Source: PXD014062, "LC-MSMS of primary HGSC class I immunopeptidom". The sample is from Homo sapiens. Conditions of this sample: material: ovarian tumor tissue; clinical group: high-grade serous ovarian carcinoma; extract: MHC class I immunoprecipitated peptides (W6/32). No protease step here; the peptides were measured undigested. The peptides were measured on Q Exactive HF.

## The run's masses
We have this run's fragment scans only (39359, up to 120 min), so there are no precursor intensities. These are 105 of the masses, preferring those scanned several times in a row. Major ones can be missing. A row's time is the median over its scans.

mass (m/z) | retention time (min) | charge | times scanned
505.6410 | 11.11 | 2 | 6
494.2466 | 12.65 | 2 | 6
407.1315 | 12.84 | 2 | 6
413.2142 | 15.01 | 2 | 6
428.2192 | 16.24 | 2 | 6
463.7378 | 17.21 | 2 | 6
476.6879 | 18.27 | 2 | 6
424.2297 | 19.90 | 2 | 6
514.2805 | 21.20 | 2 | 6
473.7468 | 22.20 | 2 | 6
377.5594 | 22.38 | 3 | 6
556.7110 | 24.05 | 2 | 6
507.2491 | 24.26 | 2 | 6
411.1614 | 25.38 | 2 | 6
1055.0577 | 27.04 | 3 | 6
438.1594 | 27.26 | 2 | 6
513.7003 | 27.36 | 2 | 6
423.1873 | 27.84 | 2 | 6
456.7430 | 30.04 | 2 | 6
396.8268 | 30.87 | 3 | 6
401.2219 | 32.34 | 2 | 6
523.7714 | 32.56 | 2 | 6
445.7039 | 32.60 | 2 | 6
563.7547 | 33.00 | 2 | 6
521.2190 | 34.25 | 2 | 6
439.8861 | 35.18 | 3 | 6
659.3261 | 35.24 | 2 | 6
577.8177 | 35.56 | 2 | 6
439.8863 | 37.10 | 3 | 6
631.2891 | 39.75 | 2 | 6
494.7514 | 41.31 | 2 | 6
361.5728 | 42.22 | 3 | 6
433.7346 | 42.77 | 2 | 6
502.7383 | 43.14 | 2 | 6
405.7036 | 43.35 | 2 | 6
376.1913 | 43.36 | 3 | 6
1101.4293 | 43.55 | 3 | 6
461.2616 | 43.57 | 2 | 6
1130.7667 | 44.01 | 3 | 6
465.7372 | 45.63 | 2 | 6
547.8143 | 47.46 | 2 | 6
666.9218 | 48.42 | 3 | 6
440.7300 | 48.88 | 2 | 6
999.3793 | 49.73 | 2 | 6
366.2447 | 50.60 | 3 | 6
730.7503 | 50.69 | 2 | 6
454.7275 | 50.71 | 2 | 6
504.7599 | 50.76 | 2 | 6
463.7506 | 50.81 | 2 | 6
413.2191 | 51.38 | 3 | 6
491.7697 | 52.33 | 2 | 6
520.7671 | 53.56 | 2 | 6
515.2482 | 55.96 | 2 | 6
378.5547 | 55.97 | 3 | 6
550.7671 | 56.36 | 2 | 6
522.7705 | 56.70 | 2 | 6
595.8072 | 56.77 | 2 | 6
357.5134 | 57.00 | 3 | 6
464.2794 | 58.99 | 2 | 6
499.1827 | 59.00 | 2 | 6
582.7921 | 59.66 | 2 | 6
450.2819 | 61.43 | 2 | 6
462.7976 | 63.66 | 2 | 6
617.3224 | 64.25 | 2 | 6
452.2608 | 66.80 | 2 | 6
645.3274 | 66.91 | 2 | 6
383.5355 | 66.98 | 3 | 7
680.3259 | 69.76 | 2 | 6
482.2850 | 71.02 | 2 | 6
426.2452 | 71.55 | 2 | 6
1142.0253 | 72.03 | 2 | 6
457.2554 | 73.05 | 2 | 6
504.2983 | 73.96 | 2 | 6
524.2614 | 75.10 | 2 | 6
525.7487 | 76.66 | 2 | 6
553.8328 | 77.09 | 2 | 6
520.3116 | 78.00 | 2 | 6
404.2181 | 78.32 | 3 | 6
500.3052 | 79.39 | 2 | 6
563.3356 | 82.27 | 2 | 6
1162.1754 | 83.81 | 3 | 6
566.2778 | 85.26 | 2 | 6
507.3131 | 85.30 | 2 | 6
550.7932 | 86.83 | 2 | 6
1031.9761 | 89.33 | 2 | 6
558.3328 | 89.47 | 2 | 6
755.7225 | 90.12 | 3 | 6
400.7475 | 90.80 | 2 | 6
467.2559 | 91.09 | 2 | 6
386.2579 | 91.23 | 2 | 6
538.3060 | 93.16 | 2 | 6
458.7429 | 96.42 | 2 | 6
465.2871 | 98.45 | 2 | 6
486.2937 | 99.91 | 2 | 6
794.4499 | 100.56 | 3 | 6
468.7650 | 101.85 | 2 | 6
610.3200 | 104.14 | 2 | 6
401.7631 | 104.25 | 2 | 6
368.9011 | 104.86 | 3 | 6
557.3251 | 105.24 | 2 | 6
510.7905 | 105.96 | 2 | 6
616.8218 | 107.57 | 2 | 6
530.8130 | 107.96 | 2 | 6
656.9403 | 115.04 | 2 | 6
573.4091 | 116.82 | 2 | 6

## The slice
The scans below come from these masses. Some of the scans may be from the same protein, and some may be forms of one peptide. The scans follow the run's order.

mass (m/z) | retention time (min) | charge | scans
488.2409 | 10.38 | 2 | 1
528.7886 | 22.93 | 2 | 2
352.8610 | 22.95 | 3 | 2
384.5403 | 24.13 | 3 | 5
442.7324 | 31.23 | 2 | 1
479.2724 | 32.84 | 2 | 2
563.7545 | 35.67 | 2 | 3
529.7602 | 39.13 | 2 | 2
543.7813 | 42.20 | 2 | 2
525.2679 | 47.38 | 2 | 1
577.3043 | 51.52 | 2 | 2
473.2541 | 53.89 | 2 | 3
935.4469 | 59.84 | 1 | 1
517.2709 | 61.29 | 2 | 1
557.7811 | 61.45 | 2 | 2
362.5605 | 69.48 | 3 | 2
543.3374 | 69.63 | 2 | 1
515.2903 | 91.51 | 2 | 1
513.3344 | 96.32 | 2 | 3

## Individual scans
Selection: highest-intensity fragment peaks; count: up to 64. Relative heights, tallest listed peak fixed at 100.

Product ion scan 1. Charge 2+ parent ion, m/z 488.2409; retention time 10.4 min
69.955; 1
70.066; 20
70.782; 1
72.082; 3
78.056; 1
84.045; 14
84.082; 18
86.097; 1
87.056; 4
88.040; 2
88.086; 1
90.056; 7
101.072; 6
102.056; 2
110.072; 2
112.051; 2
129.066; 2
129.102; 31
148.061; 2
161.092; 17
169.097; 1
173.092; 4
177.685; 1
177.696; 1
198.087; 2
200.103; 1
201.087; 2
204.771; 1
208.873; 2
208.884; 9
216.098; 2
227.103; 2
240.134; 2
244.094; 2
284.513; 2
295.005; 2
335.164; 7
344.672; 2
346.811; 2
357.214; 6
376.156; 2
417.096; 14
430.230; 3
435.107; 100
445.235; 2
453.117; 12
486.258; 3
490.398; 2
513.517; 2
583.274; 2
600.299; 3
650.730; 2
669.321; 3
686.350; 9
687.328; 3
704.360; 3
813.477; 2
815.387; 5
Sequence: KEVENSQAA (high, 99%)
Protein: Protein FAM204A (FAM204A, Q9H8W3)
Identified fragments: 72.082 imm(V), 84.045 imm(E-H2O), 84.082 imm(K-NH3), 87.056 imm(N), 90.056 y1, 101.072 imm(Q), 102.056 imm(E), 161.092 y2, 240.134 b2-H2O, 335.164 b6-H2O^2+, 357.214 b3, 486.258 b4, 583.274 b5-NH3, 600.299 b5, 669.321 b6-H2O, 687.328 b6, 815.387 b7

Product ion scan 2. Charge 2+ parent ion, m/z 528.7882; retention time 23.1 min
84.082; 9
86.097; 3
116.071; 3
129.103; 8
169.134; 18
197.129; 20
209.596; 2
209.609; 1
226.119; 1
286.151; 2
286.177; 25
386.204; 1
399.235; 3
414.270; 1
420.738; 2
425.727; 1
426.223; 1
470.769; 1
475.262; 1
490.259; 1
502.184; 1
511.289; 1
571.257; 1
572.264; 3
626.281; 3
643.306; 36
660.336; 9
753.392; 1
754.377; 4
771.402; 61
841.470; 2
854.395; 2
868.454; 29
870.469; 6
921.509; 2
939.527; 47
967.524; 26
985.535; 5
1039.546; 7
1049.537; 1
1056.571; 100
Sequence: REIEDKPVA (high, 99%)
Protein: Nesprin-1 (SYNE1, Q8NF91)
Identified fragments: 84.082 imm(K-NH3), 86.097 imm(L/I), 169.134 int. PV-CO, 197.129 int. PV, 286.151 b2, 286.177 y3, 386.204 b6^2+, 399.235 b3, 414.270 y4, 425.727 b7-H2O^2+, 475.262 b8-H2O^2+, 511.289 y5-H2O, 626.281 b5-NH3, 643.306 b5, 753.392 b6-H2O, 754.377 b6-NH3, 771.402 b6, 868.454 b7, 939.527 a8, 967.524 b8, 1056.571 prec

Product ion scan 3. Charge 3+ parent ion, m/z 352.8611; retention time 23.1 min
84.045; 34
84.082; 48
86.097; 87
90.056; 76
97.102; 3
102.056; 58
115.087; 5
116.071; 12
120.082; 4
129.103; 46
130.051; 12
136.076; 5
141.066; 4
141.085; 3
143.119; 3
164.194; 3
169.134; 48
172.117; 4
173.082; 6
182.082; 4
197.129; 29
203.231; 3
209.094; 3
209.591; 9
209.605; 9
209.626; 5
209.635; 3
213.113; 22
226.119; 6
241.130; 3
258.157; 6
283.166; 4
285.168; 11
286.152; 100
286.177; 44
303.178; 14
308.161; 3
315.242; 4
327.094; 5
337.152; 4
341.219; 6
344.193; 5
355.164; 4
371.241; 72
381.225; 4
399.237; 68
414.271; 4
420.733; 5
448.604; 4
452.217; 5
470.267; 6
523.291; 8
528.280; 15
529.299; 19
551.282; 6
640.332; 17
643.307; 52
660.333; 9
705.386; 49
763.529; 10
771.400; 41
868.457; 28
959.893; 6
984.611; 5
The same neutral mass as scan 2, at another charge and at about the same time. Shared peaks include that scan's b2, b3, b5, b6, b7, y3 and y4.
Sequence: REIEDKPVA (high, 99%)
Protein: Nesprin-1 (SYNE1, Q8NF91)
Identified fragments: 84.045 imm(E-H2O), 84.082 imm(K-NH3), 86.097 imm(L/I), 90.056 y1, 102.056 imm(E), 169.134 int. PV-CO, 197.129 int. PV, 258.157 a2, 286.152 b2, 286.177 y3, 371.241 a3, 381.225 b3-H2O, 399.237 b3, 414.271 y4, 528.280 b4, 529.299 y5, 640.332 y6-H2O, 643.307 b5, 771.400 b6, 868.457 b7

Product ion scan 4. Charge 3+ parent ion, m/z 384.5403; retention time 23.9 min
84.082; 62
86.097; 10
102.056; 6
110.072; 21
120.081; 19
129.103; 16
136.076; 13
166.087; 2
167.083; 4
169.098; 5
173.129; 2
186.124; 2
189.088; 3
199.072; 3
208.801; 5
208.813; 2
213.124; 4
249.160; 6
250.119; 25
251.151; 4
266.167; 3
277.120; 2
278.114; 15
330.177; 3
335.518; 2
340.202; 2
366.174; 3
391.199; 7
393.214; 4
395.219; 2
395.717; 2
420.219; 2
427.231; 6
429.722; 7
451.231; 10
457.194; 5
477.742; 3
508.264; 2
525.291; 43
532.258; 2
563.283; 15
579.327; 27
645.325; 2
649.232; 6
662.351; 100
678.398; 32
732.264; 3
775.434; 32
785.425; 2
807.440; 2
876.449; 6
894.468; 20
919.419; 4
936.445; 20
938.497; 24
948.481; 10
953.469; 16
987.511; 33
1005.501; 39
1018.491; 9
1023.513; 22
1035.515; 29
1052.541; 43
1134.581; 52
Sequence: KESEVKREF (high, 99%)
Protein: NEDD4-binding protein 1 (N4BP1, O75113)
Identified fragments: 84.082 imm(K-NH3), 102.056 imm(E), 120.081 imm(F), 166.087 y1, 277.120 y2-H2O, 395.219 y6-H2O^2+, 451.231 y3, 457.194 b4-NH3, 579.327 y4, 678.398 y5, 807.440 y6, 894.468 y7, 1005.501 y8-H2O, 1023.513 y8

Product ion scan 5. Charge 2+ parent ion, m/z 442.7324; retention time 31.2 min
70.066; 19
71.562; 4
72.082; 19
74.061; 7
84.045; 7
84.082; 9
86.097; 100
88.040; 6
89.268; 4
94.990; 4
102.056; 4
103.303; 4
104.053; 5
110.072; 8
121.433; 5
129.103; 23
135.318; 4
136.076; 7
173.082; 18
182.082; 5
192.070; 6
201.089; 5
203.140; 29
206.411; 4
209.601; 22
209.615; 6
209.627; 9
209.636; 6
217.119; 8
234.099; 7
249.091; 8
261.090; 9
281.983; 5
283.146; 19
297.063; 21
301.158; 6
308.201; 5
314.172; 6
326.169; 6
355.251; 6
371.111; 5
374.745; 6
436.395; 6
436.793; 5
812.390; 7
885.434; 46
Sequence: unidentified

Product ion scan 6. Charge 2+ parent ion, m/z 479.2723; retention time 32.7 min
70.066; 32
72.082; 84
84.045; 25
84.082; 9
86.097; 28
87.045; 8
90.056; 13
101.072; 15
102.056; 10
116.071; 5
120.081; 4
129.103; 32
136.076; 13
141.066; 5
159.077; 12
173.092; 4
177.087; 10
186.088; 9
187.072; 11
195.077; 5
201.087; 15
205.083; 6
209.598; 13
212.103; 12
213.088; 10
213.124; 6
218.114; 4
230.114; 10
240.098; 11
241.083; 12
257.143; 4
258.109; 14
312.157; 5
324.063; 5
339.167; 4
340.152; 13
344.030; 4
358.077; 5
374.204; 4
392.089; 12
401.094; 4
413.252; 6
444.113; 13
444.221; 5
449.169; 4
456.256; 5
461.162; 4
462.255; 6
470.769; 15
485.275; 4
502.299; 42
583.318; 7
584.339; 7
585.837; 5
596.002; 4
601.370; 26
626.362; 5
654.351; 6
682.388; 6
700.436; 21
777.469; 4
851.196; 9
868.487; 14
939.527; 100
Sequence: QEVVKVGQA (high, 99%)
Protein: Cell division cycle 5-like protein (CDC5L, Q99459)
Identified fragments: 72.082 imm(V), 84.045 imm(E-H2O), 84.082 imm(K-NH3), 90.056 y1, 101.072 a1, 102.056 imm(E), 201.087 y2-NH3, 218.114 y2, 230.114 a2, 240.098 b2-H2O, 241.083 b2-NH3, 258.109 b2, 339.167 b3-H2O, 340.152 b3-NH3, 374.204 y4, 413.252 int. KVGQ, 485.275 y5-NH3, 502.299 y5, 584.339 b5, 601.370 y6, 700.436 y7, 868.487 b8

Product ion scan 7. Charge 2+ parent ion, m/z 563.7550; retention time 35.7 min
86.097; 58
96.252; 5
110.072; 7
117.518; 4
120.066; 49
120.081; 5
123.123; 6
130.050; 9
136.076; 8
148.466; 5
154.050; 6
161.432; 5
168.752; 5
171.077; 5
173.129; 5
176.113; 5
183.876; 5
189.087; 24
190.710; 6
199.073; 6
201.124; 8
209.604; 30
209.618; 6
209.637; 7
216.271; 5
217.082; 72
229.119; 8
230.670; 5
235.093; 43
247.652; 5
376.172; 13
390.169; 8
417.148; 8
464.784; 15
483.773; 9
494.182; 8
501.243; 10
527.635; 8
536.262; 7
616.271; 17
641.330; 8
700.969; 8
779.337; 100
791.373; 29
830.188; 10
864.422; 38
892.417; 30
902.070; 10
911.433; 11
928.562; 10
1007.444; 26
Sequence: SEQRDYIDT (high, 99%)
Protein: Surfeit locus protein 4 (SURF4, O15260)
Identified fragments: 86.097 imm(L/I), 120.066 y1, 136.076 imm(Y), 189.087 a2, 199.073 b2-H2O, 201.124 int. ID-CO, 217.082 b2, 229.119 int. ID, 235.093 y2, 390.169 b6^2+, 501.243 b4, 616.271 b5, 779.337 b6, 864.422 a7, 892.417 b7, 1007.444 b8

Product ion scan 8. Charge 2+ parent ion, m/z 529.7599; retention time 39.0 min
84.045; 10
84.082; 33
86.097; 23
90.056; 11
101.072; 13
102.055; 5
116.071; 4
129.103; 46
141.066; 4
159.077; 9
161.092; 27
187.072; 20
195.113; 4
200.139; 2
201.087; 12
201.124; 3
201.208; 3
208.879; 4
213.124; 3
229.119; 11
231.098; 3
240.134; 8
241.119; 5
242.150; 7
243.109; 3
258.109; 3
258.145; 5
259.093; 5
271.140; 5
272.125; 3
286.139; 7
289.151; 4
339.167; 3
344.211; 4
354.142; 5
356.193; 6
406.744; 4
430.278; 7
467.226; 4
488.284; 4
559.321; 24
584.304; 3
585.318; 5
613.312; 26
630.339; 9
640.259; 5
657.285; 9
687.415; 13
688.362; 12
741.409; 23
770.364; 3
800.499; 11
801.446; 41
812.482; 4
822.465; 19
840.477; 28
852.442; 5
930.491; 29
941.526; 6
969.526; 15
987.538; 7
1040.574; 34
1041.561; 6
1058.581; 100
Sequence: GEVEQNLQAA (high, 99%)
Protein: Periplakin (PPL, O60437)
Identified fragments: 84.045 imm(E-H2O), 86.097 imm(L/I), 90.056 y1, 101.072 imm(Q), 102.055 imm(E), 159.077 a2, 161.092 y2, 187.072 b2, 258.145 a3, 271.140 y3-H2O, 272.125 y3-NH3, 286.139 b3, 289.151 y3, 640.259 b6-NH3, 657.285 b6, 770.364 b7
Probable second peptide in the scan: EEIKALREA, 2+, precursor 529.79. Ions: 259.093 b2, 488.284 y4, 559.321 y5, 687.415 y6, 800.499 y7

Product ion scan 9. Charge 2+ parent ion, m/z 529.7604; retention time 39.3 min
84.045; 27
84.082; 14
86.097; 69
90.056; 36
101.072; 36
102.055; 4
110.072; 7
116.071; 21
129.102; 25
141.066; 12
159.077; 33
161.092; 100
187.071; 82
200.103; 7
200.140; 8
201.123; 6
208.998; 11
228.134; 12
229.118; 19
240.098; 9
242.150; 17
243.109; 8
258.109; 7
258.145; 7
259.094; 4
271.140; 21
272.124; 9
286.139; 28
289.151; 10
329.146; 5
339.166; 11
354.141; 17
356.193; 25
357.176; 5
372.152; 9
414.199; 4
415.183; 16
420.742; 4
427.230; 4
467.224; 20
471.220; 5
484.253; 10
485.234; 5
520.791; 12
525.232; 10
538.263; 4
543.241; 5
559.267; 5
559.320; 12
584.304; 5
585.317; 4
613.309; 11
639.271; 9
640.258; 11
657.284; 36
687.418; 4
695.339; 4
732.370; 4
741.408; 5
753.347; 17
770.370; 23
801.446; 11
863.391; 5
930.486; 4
The same precursor as scan 8 and at about the same time. Shared peaks include scan 8's b2, b3, b6, b7, y1, y2 and y3.
Sequence: GEVEQNLQAA (high, 99%)
Protein: Periplakin (PPL, O60437)
Identified fragments: 84.045 imm(E-H2O), 86.097 imm(L/I), 90.056 y1, 101.072 imm(Q), 102.055 imm(E), 159.077 a2, 161.092 y2, 187.071 b2, 200.103 int. QA, 200.140 int. NL-CO, 201.123 int. EV-CO, 228.134 int. NL, 229.118 int. EV, 240.098 int. EQ-H2O, 242.150 int. LQ, 243.109 int. QN, 258.109 int. EQ, 258.145 a3, 271.140 y3-H2O, 272.124 y3-NH3, 286.139 b3, 289.151 y3, 339.166 int. VEQ-H2O, 354.141 int. EQN-H2O, 356.193 int. QNL, 357.176 int. VEQ, 372.152 int. EQN, 415.183 b4, 427.230 int. NLQA, 471.220 int. VEQN, 484.253 int. QNLQ, 485.234 int. EQNL, 525.232 b5-H2O, 543.241 b5, 639.271 b6-H2O, 640.258 b6-NH3, 657.284 b6, 753.347 b7-NH3, 770.370 b7

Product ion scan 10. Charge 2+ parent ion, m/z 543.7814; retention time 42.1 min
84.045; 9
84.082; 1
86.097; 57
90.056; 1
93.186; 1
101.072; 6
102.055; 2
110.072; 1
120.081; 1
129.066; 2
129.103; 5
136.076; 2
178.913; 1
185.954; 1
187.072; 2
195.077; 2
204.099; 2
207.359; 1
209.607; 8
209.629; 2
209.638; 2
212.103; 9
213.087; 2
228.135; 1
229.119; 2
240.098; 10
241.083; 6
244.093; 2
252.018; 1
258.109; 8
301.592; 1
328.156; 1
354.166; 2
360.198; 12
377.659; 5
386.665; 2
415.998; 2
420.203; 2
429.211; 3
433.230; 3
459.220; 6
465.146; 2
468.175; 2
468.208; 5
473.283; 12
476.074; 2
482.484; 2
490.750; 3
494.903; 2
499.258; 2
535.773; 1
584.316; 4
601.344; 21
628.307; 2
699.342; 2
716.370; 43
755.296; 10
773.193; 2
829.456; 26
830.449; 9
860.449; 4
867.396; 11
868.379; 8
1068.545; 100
Sequence: QEIDQLRNA (high, 99%)
Protein: Progesterone-induced-blocking factor 1 (PIBF1, Q8WXW3)
Identified fragments: 84.045 imm(E-H2O), 86.097 imm(L/I), 90.056 y1, 101.072 a1, 102.055 imm(E), 187.072 y2-NH3, 204.099 y2, 229.119 int. ID, 240.098 b2-H2O, 241.083 b2-NH3, 244.093 int. DQ, 258.109 b2, 354.166 b3-NH3, 360.198 y3, 433.230 b7-H2O^2+, 468.208 b4-H2O, 473.283 y4, 490.750 b8-NH3^2+, 499.258 b8^2+, 584.316 y5-NH3, 601.344 y5, 699.342 y6-NH3, 716.370 y6, 829.456 y7

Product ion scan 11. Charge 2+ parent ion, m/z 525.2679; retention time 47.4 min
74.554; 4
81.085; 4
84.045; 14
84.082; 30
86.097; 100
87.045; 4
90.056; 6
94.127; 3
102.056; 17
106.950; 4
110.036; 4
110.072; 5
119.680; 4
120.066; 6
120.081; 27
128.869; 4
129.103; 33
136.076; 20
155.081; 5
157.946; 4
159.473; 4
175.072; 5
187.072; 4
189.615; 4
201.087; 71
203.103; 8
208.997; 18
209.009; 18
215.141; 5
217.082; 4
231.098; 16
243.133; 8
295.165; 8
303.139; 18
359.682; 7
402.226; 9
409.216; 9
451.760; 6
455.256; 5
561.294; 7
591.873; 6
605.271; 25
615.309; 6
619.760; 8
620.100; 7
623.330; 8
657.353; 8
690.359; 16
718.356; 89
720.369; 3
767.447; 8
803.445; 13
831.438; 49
Sequence: TERAM[+15.9949]LIEA (high, 99%)
Protein: Transformation/transcription domain-associated protein (TRRAP, Q9Y4A5)
Identified fragments: 84.045 imm(E-H2O), 86.097 imm(L/I), 90.056 y1, 102.056 imm(E), 201.087 y2-H2O, 203.103 a2, 215.141 int. IE-CO, 231.098 b2, 243.133 int. IE, 303.139 b5^2+, 359.682 b6^2+, 605.271 b5, 690.359 a6, 718.356 b6, 767.447 b7-CH4SO, 803.445 a7, 831.438 b7

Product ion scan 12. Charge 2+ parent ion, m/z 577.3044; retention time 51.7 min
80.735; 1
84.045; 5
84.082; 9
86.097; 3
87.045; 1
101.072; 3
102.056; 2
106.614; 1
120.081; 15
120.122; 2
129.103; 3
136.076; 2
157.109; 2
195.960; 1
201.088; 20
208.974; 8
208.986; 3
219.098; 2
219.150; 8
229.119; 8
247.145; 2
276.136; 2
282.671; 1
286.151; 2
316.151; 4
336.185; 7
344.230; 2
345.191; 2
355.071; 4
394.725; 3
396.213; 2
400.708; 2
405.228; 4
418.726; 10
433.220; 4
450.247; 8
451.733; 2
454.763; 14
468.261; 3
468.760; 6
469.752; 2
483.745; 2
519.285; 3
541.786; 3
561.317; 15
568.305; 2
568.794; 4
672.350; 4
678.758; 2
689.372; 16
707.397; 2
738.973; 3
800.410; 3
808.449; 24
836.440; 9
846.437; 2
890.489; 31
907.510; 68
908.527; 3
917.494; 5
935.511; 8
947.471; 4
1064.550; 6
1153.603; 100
Sequence: REFKQFVEA (high, 99%)
Protein: NEDD4-binding protein 1 (N4BP1, O75113)
Identified fragments: 84.045 imm(E-H2O), 84.082 imm(K-NH3), 101.072 imm(Q), 102.056 imm(E), 120.081 imm(F), 201.088 y2-H2O, 219.098 y2, 286.151 b2, 336.185 b5-H2O^2+, 345.191 b5^2+, 405.228 a3, 418.726 b6^2+, 433.220 b3, 468.261 b7^2+, 561.317 b4, 568.305 prec-H2O^2+, 568.794 prec-NH3^2+, 672.350 b5-NH3, 689.372 b5, 808.449 a6, 836.440 b6, 917.494 b7-H2O, 935.511 b7, 1064.550 b8, 1153.603 prec

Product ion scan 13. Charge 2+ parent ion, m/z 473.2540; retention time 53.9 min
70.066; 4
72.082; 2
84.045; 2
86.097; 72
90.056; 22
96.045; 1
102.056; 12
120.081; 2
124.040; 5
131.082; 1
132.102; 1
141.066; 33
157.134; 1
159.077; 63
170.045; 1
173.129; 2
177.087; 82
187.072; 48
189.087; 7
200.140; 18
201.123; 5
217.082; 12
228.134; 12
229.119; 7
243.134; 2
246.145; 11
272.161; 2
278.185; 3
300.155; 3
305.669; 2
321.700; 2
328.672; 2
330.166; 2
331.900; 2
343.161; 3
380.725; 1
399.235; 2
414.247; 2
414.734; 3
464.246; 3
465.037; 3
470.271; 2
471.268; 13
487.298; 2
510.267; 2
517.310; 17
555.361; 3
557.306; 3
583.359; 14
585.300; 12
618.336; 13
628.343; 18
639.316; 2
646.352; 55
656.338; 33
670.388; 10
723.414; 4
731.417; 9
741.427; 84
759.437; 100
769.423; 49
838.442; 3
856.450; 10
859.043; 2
Sequence: GELERALSA (high, 99%)
Protein: Golgin subfamily A member 8S (GOLGA8S, H3BPF8) (or a close relative)
Identified fragments: 84.045 imm(E-H2O), 86.097 imm(L/I), 90.056 y1, 102.056 imm(E), 159.077 a2, 173.129 int. LS-CO, 177.087 y2, 187.072 b2, 201.123 int. LS, 243.134 int. EL, 272.161 a3, 300.155 b3, 328.672 b6^2+, 399.235 int. LER, 464.246 prec-H2O^2+, 470.271 int. LERA, 517.310 y5, 557.306 a5, 585.300 b5, 628.343 y6-H2O, 639.316 b6-NH3, 646.352 y6, 656.338 b6, 741.427 y7-H2O, 759.437 y7, 769.423 b7, 838.442 b8-H2O, 856.450 b8

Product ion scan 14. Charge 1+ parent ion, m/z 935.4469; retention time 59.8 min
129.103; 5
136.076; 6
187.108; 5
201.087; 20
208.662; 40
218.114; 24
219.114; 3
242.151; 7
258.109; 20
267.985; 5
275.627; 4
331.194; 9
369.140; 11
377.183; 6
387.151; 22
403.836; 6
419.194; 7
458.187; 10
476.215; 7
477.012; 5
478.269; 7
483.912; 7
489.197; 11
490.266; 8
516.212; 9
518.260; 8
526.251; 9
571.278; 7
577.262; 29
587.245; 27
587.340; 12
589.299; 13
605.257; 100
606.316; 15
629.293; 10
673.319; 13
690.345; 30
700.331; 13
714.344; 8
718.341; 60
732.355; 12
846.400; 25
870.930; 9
Sequence: AEGEAFIQA (high, 99%)
Protein: Periplakin (PPL, O60437)
Identified fragments: 201.087 b2, 218.114 y2, 219.114 int. AF, 242.151 int. IQ, 258.109 b3, 331.194 y3, 369.140 b4-H2O, 387.151 b4, 458.187 b5, 478.269 y4, 577.262 a6, 587.245 b6-H2O, 605.257 b6, 690.345 a7, 700.331 b7-H2O, 718.341 b7, 846.400 b8

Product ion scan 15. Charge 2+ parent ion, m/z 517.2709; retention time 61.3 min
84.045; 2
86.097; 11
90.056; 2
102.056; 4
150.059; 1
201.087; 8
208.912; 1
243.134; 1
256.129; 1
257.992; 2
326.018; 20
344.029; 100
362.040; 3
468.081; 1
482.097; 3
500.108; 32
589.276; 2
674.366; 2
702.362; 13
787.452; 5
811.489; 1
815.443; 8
Compared with scan 11, this peptide measures about 15.99 Da lighter. Shared peaks include that scan's y1. Moved by the same mass: scan 11's b5 to 589.276, b6 to 702.362, b7 to 815.443.
Sequence: TERAMLIEA (high, 99%)
Protein: Transformation/transcription domain-associated protein (TRRAP, Q9Y4A5)
Identified fragments: 84.045 imm(E-H2O), 86.097 imm(L/I), 90.056 y1, 102.056 imm(E), 201.087 y2-H2O, 589.276 b5, 674.366 a6, 702.362 b6, 787.452 a7, 815.443 b7

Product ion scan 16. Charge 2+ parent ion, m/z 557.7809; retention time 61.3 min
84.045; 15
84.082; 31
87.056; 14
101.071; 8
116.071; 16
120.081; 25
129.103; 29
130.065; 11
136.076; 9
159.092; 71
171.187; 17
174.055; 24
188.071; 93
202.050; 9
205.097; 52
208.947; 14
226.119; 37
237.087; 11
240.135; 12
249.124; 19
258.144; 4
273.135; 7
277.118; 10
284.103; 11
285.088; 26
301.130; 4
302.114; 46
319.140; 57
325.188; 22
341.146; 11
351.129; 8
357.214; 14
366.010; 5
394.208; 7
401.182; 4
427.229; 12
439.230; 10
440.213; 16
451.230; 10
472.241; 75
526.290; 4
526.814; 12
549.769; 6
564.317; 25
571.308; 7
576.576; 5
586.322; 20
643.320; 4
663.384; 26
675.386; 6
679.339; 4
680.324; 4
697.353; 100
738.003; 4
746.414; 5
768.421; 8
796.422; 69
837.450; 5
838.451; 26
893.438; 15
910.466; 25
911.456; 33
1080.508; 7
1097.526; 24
Sequence: KEVDPQVNW (high, 99%)
Protein: Periplakin (PPL, O60437)
Identified fragments: 84.045 imm(E-H2O), 84.082 imm(K-NH3), 87.056 imm(N), 101.071 imm(Q), 159.092 imm(W), 205.097 y1, 226.119 int. PQ, 240.135 b2-H2O, 258.144 b2, 301.130 y2-H2O, 302.114 y2-NH3, 319.140 y2, 325.188 int. PQV, 341.146 int. DPQ, 357.214 b3, 401.182 y3-NH3, 439.230 int. PQVN, 440.213 int. VDPQ, 472.241 b4, 643.320 y5, 679.339 b6-H2O, 680.324 b6-NH3, 697.353 b6, 768.421 a7, 796.422 b7, 893.438 b8-NH3, 910.466 b8

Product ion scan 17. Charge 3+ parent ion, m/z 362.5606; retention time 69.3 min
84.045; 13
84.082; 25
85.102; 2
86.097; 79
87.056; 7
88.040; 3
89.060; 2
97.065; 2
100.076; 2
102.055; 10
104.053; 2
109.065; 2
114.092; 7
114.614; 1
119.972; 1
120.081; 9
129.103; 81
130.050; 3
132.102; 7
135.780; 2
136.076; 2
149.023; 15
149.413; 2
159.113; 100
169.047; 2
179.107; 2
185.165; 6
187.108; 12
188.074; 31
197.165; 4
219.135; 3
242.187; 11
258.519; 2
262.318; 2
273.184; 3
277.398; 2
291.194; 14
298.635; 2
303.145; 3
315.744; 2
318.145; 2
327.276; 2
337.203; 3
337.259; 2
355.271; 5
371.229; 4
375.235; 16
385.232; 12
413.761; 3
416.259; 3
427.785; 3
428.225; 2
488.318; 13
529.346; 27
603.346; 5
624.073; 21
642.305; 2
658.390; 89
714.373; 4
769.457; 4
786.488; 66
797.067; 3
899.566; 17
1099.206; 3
Sequence: SVIKELRQL (high, 99%)
Protein: Intraflagellar transport protein 81 homolog (IFT81, Q8WYA0)
Identified fragments: 84.045 imm(E-H2O), 84.082 imm(K-NH3), 86.097 imm(L/I), 102.055 imm(E), 114.092 y1-H2O, 132.102 y1, 159.113 a2, 187.108 b2, 242.187 int. IK, 371.229 int. IKE, 385.232 y6-NH3^2+, 413.761 b7^2+, 416.259 y3, 529.346 y4, 658.390 y5, 769.457 y6-NH3, 786.488 y6, 899.566 y7

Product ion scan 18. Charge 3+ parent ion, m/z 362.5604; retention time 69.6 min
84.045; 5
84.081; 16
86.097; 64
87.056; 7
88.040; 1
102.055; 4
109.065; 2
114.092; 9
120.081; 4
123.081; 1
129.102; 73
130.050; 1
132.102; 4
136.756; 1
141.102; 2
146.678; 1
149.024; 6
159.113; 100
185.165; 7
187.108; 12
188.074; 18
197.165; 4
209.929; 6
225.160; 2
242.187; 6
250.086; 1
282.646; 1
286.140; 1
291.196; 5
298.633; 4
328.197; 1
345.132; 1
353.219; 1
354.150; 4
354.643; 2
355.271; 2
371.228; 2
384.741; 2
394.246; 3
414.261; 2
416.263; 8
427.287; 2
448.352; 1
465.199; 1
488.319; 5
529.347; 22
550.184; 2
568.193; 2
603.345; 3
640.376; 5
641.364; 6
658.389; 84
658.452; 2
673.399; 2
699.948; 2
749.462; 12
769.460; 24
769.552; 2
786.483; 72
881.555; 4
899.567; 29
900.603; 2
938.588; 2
Same precursor as scan 17 and at about the same time. Recurring here: that scan's b2, y1, y3, y4, y5, y6 and y7.
Sequence: SVIKELRQL (high, 99%)
Protein: Intraflagellar transport protein 81 homolog (IFT81, Q8WYA0)
Identified fragments: 84.045 imm(E-H2O), 84.081 imm(K-NH3), 86.097 imm(L/I), 102.055 imm(E), 114.092 y1-H2O, 132.102 y1, 159.113 a2, 187.108 b2, 242.187 int. IK, 353.219 int. IKE-H2O, 371.228 int. IKE, 384.741 y6-H2O^2+, 416.263 y3, 529.347 y4, 640.376 y5-H2O, 641.364 y5-NH3, 658.389 y5, 769.460 y6-NH3, 786.483 y6, 881.555 y7-H2O, 899.567 y7

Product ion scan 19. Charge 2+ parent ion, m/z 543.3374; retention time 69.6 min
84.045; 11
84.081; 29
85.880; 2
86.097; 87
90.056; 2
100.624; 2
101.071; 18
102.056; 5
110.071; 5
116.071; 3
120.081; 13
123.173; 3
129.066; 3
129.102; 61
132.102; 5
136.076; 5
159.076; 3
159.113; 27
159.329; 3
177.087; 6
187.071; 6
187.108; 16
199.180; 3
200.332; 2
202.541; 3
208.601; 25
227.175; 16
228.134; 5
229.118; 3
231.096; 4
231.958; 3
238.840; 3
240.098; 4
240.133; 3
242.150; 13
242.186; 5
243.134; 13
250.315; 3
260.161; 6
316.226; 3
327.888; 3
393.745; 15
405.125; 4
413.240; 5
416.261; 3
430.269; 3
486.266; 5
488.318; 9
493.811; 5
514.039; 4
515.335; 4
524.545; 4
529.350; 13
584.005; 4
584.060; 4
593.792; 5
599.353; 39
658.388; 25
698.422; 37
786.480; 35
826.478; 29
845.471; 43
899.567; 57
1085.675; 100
The same neutral mass as scan 17, at another charge and at about the same time. The peaks in common include scan 17's b2, y1, y3, y4, y5, y6 and y7.
Sequence: SVIKELRQL (high, 99%)
Protein: Intraflagellar transport protein 81 homolog (IFT81, Q8WYA0)
Identified fragments: 84.045 imm(E-H2O), 84.081 imm(K-NH3), 86.097 imm(L/I), 101.071 imm(Q), 102.056 imm(E), 132.102 y1, 159.113 a2, 187.108 b2, 242.150 y2-H2O, 243.134 y2-NH3, 260.161 y2, 393.745 y6^2+, 416.261 y3, 529.350 y4, 658.388 y5, 786.480 y6, 899.567 y7, 1085.675 prec

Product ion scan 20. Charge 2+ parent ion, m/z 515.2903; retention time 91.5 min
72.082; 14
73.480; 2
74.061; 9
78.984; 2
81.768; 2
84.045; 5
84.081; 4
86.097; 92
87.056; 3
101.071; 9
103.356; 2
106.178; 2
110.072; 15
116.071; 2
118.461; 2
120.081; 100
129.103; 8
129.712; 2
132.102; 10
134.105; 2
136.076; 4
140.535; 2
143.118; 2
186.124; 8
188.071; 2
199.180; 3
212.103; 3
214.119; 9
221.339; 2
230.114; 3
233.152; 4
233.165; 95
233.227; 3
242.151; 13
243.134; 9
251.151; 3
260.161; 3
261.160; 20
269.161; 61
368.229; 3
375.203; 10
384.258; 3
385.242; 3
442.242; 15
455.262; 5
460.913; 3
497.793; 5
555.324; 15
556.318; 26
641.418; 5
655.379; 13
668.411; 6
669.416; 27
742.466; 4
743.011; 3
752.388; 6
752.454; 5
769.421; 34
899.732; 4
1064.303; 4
Sequence: FLNVTSVHL (high, 99%)
Protein: Coagulation factor XIII A chain (F13A1, P00488)
Identified fragments: 72.082 imm(V), 74.061 imm(T), 86.097 imm(L/I), 87.056 imm(N), 110.072 imm(H), 120.081 imm(F), 132.102 y1, 186.124 int. NV-CO, 214.119 int. NV, 233.165 a2, 251.151 y2-H2O, 261.160 b2, 269.161 y2, 368.229 y3, 375.203 b3, 455.262 y4, 655.379 y6, 752.388 y7-NH3, 769.421 y7

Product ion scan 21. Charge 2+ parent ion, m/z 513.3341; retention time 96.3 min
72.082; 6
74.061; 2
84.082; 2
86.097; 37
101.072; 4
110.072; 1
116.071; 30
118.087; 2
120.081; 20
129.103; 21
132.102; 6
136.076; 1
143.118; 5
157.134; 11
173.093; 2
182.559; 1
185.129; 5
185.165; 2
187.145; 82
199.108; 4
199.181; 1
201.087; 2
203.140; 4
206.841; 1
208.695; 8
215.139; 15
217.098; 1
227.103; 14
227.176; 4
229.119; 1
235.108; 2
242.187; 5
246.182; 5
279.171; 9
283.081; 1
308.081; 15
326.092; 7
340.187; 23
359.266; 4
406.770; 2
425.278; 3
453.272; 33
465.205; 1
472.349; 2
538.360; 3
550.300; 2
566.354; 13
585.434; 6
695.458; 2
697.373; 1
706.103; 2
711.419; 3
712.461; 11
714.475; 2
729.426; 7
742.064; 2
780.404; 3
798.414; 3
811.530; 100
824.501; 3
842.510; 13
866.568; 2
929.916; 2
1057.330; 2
Sequence: TIPEIIIKV (high, 99%)
Protein: Coagulation factor XIII A chain (F13A1, P00488)
Identified fragments: 72.082 imm(V), 74.061 a1, 84.082 imm(K-NH3), 86.097 imm(L/I), 118.087 y1, 187.145 a2, 199.108 int. PE-CO, 199.181 int. II-CO, 215.139 b2, 227.103 int. PE, 227.176 int. II, 242.187 int. IK, 246.182 y2, 340.187 int. IPE, 359.266 y3, 453.272 int. IPEI, 472.349 y4, 566.354 int. PEIII, 585.434 y5, 714.475 y6, 811.530 y7

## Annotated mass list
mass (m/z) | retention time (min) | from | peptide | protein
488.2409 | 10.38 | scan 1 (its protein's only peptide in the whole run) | KEVENSQAA | FAM204A (rests on one peptide)
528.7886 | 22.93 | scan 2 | REIEDKPVA | SYNE1
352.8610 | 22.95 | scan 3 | REIEDKPVA | SYNE1
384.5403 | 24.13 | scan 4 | KESEVKREF | N4BP1
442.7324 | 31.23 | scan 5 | unassigned | -
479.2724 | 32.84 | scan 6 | QEVVKVGQA | CDC5L
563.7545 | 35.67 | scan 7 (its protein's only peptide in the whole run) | SEQRDYIDT | SURF4 (rests on one peptide)
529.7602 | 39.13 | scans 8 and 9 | GEVEQNLQAA | PPL
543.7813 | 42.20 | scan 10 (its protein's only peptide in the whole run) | QEIDQLRNA | PIBF1 (rests on one peptide)
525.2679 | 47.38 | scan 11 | TERAM[+15.9949]LIEA | TRRAP
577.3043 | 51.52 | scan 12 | REFKQFVEA | N4BP1
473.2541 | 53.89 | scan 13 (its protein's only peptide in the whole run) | GELERALSA | GOLGA8S (or a close relative) (rests on one peptide)
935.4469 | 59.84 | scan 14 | AEGEAFIQA | PPL
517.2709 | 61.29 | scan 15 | TERAMLIEA | TRRAP
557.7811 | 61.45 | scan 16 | KEVDPQVNW | PPL
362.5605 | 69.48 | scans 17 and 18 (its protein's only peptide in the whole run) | SVIKELRQL | IFT81 (rests on one peptide)
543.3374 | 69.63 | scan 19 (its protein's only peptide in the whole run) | SVIKELRQL | IFT81 (rests on one peptide)
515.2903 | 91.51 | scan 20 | FLNVTSVHL | F13A1
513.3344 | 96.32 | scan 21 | TIPEIIIKV | F13A1

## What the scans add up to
- Scans 4 and 12: 2 peptides of NEDD4-binding protein 1 (N4BP1, O75113). These scans cover residues 152-166 of its 896 residues.
- Scans 8, 9, 14 and 16: 3 peptides of Periplakin (PPL, O60437). These scans cover residues 130-138, 568-576 and 670-679 of its 1756 residues.
- Scans 20 and 21: 2 peptides of Coagulation factor XIII A chain (F13A1, P00488). These scans cover residues 45-53 and 629-637 of its 732 residues.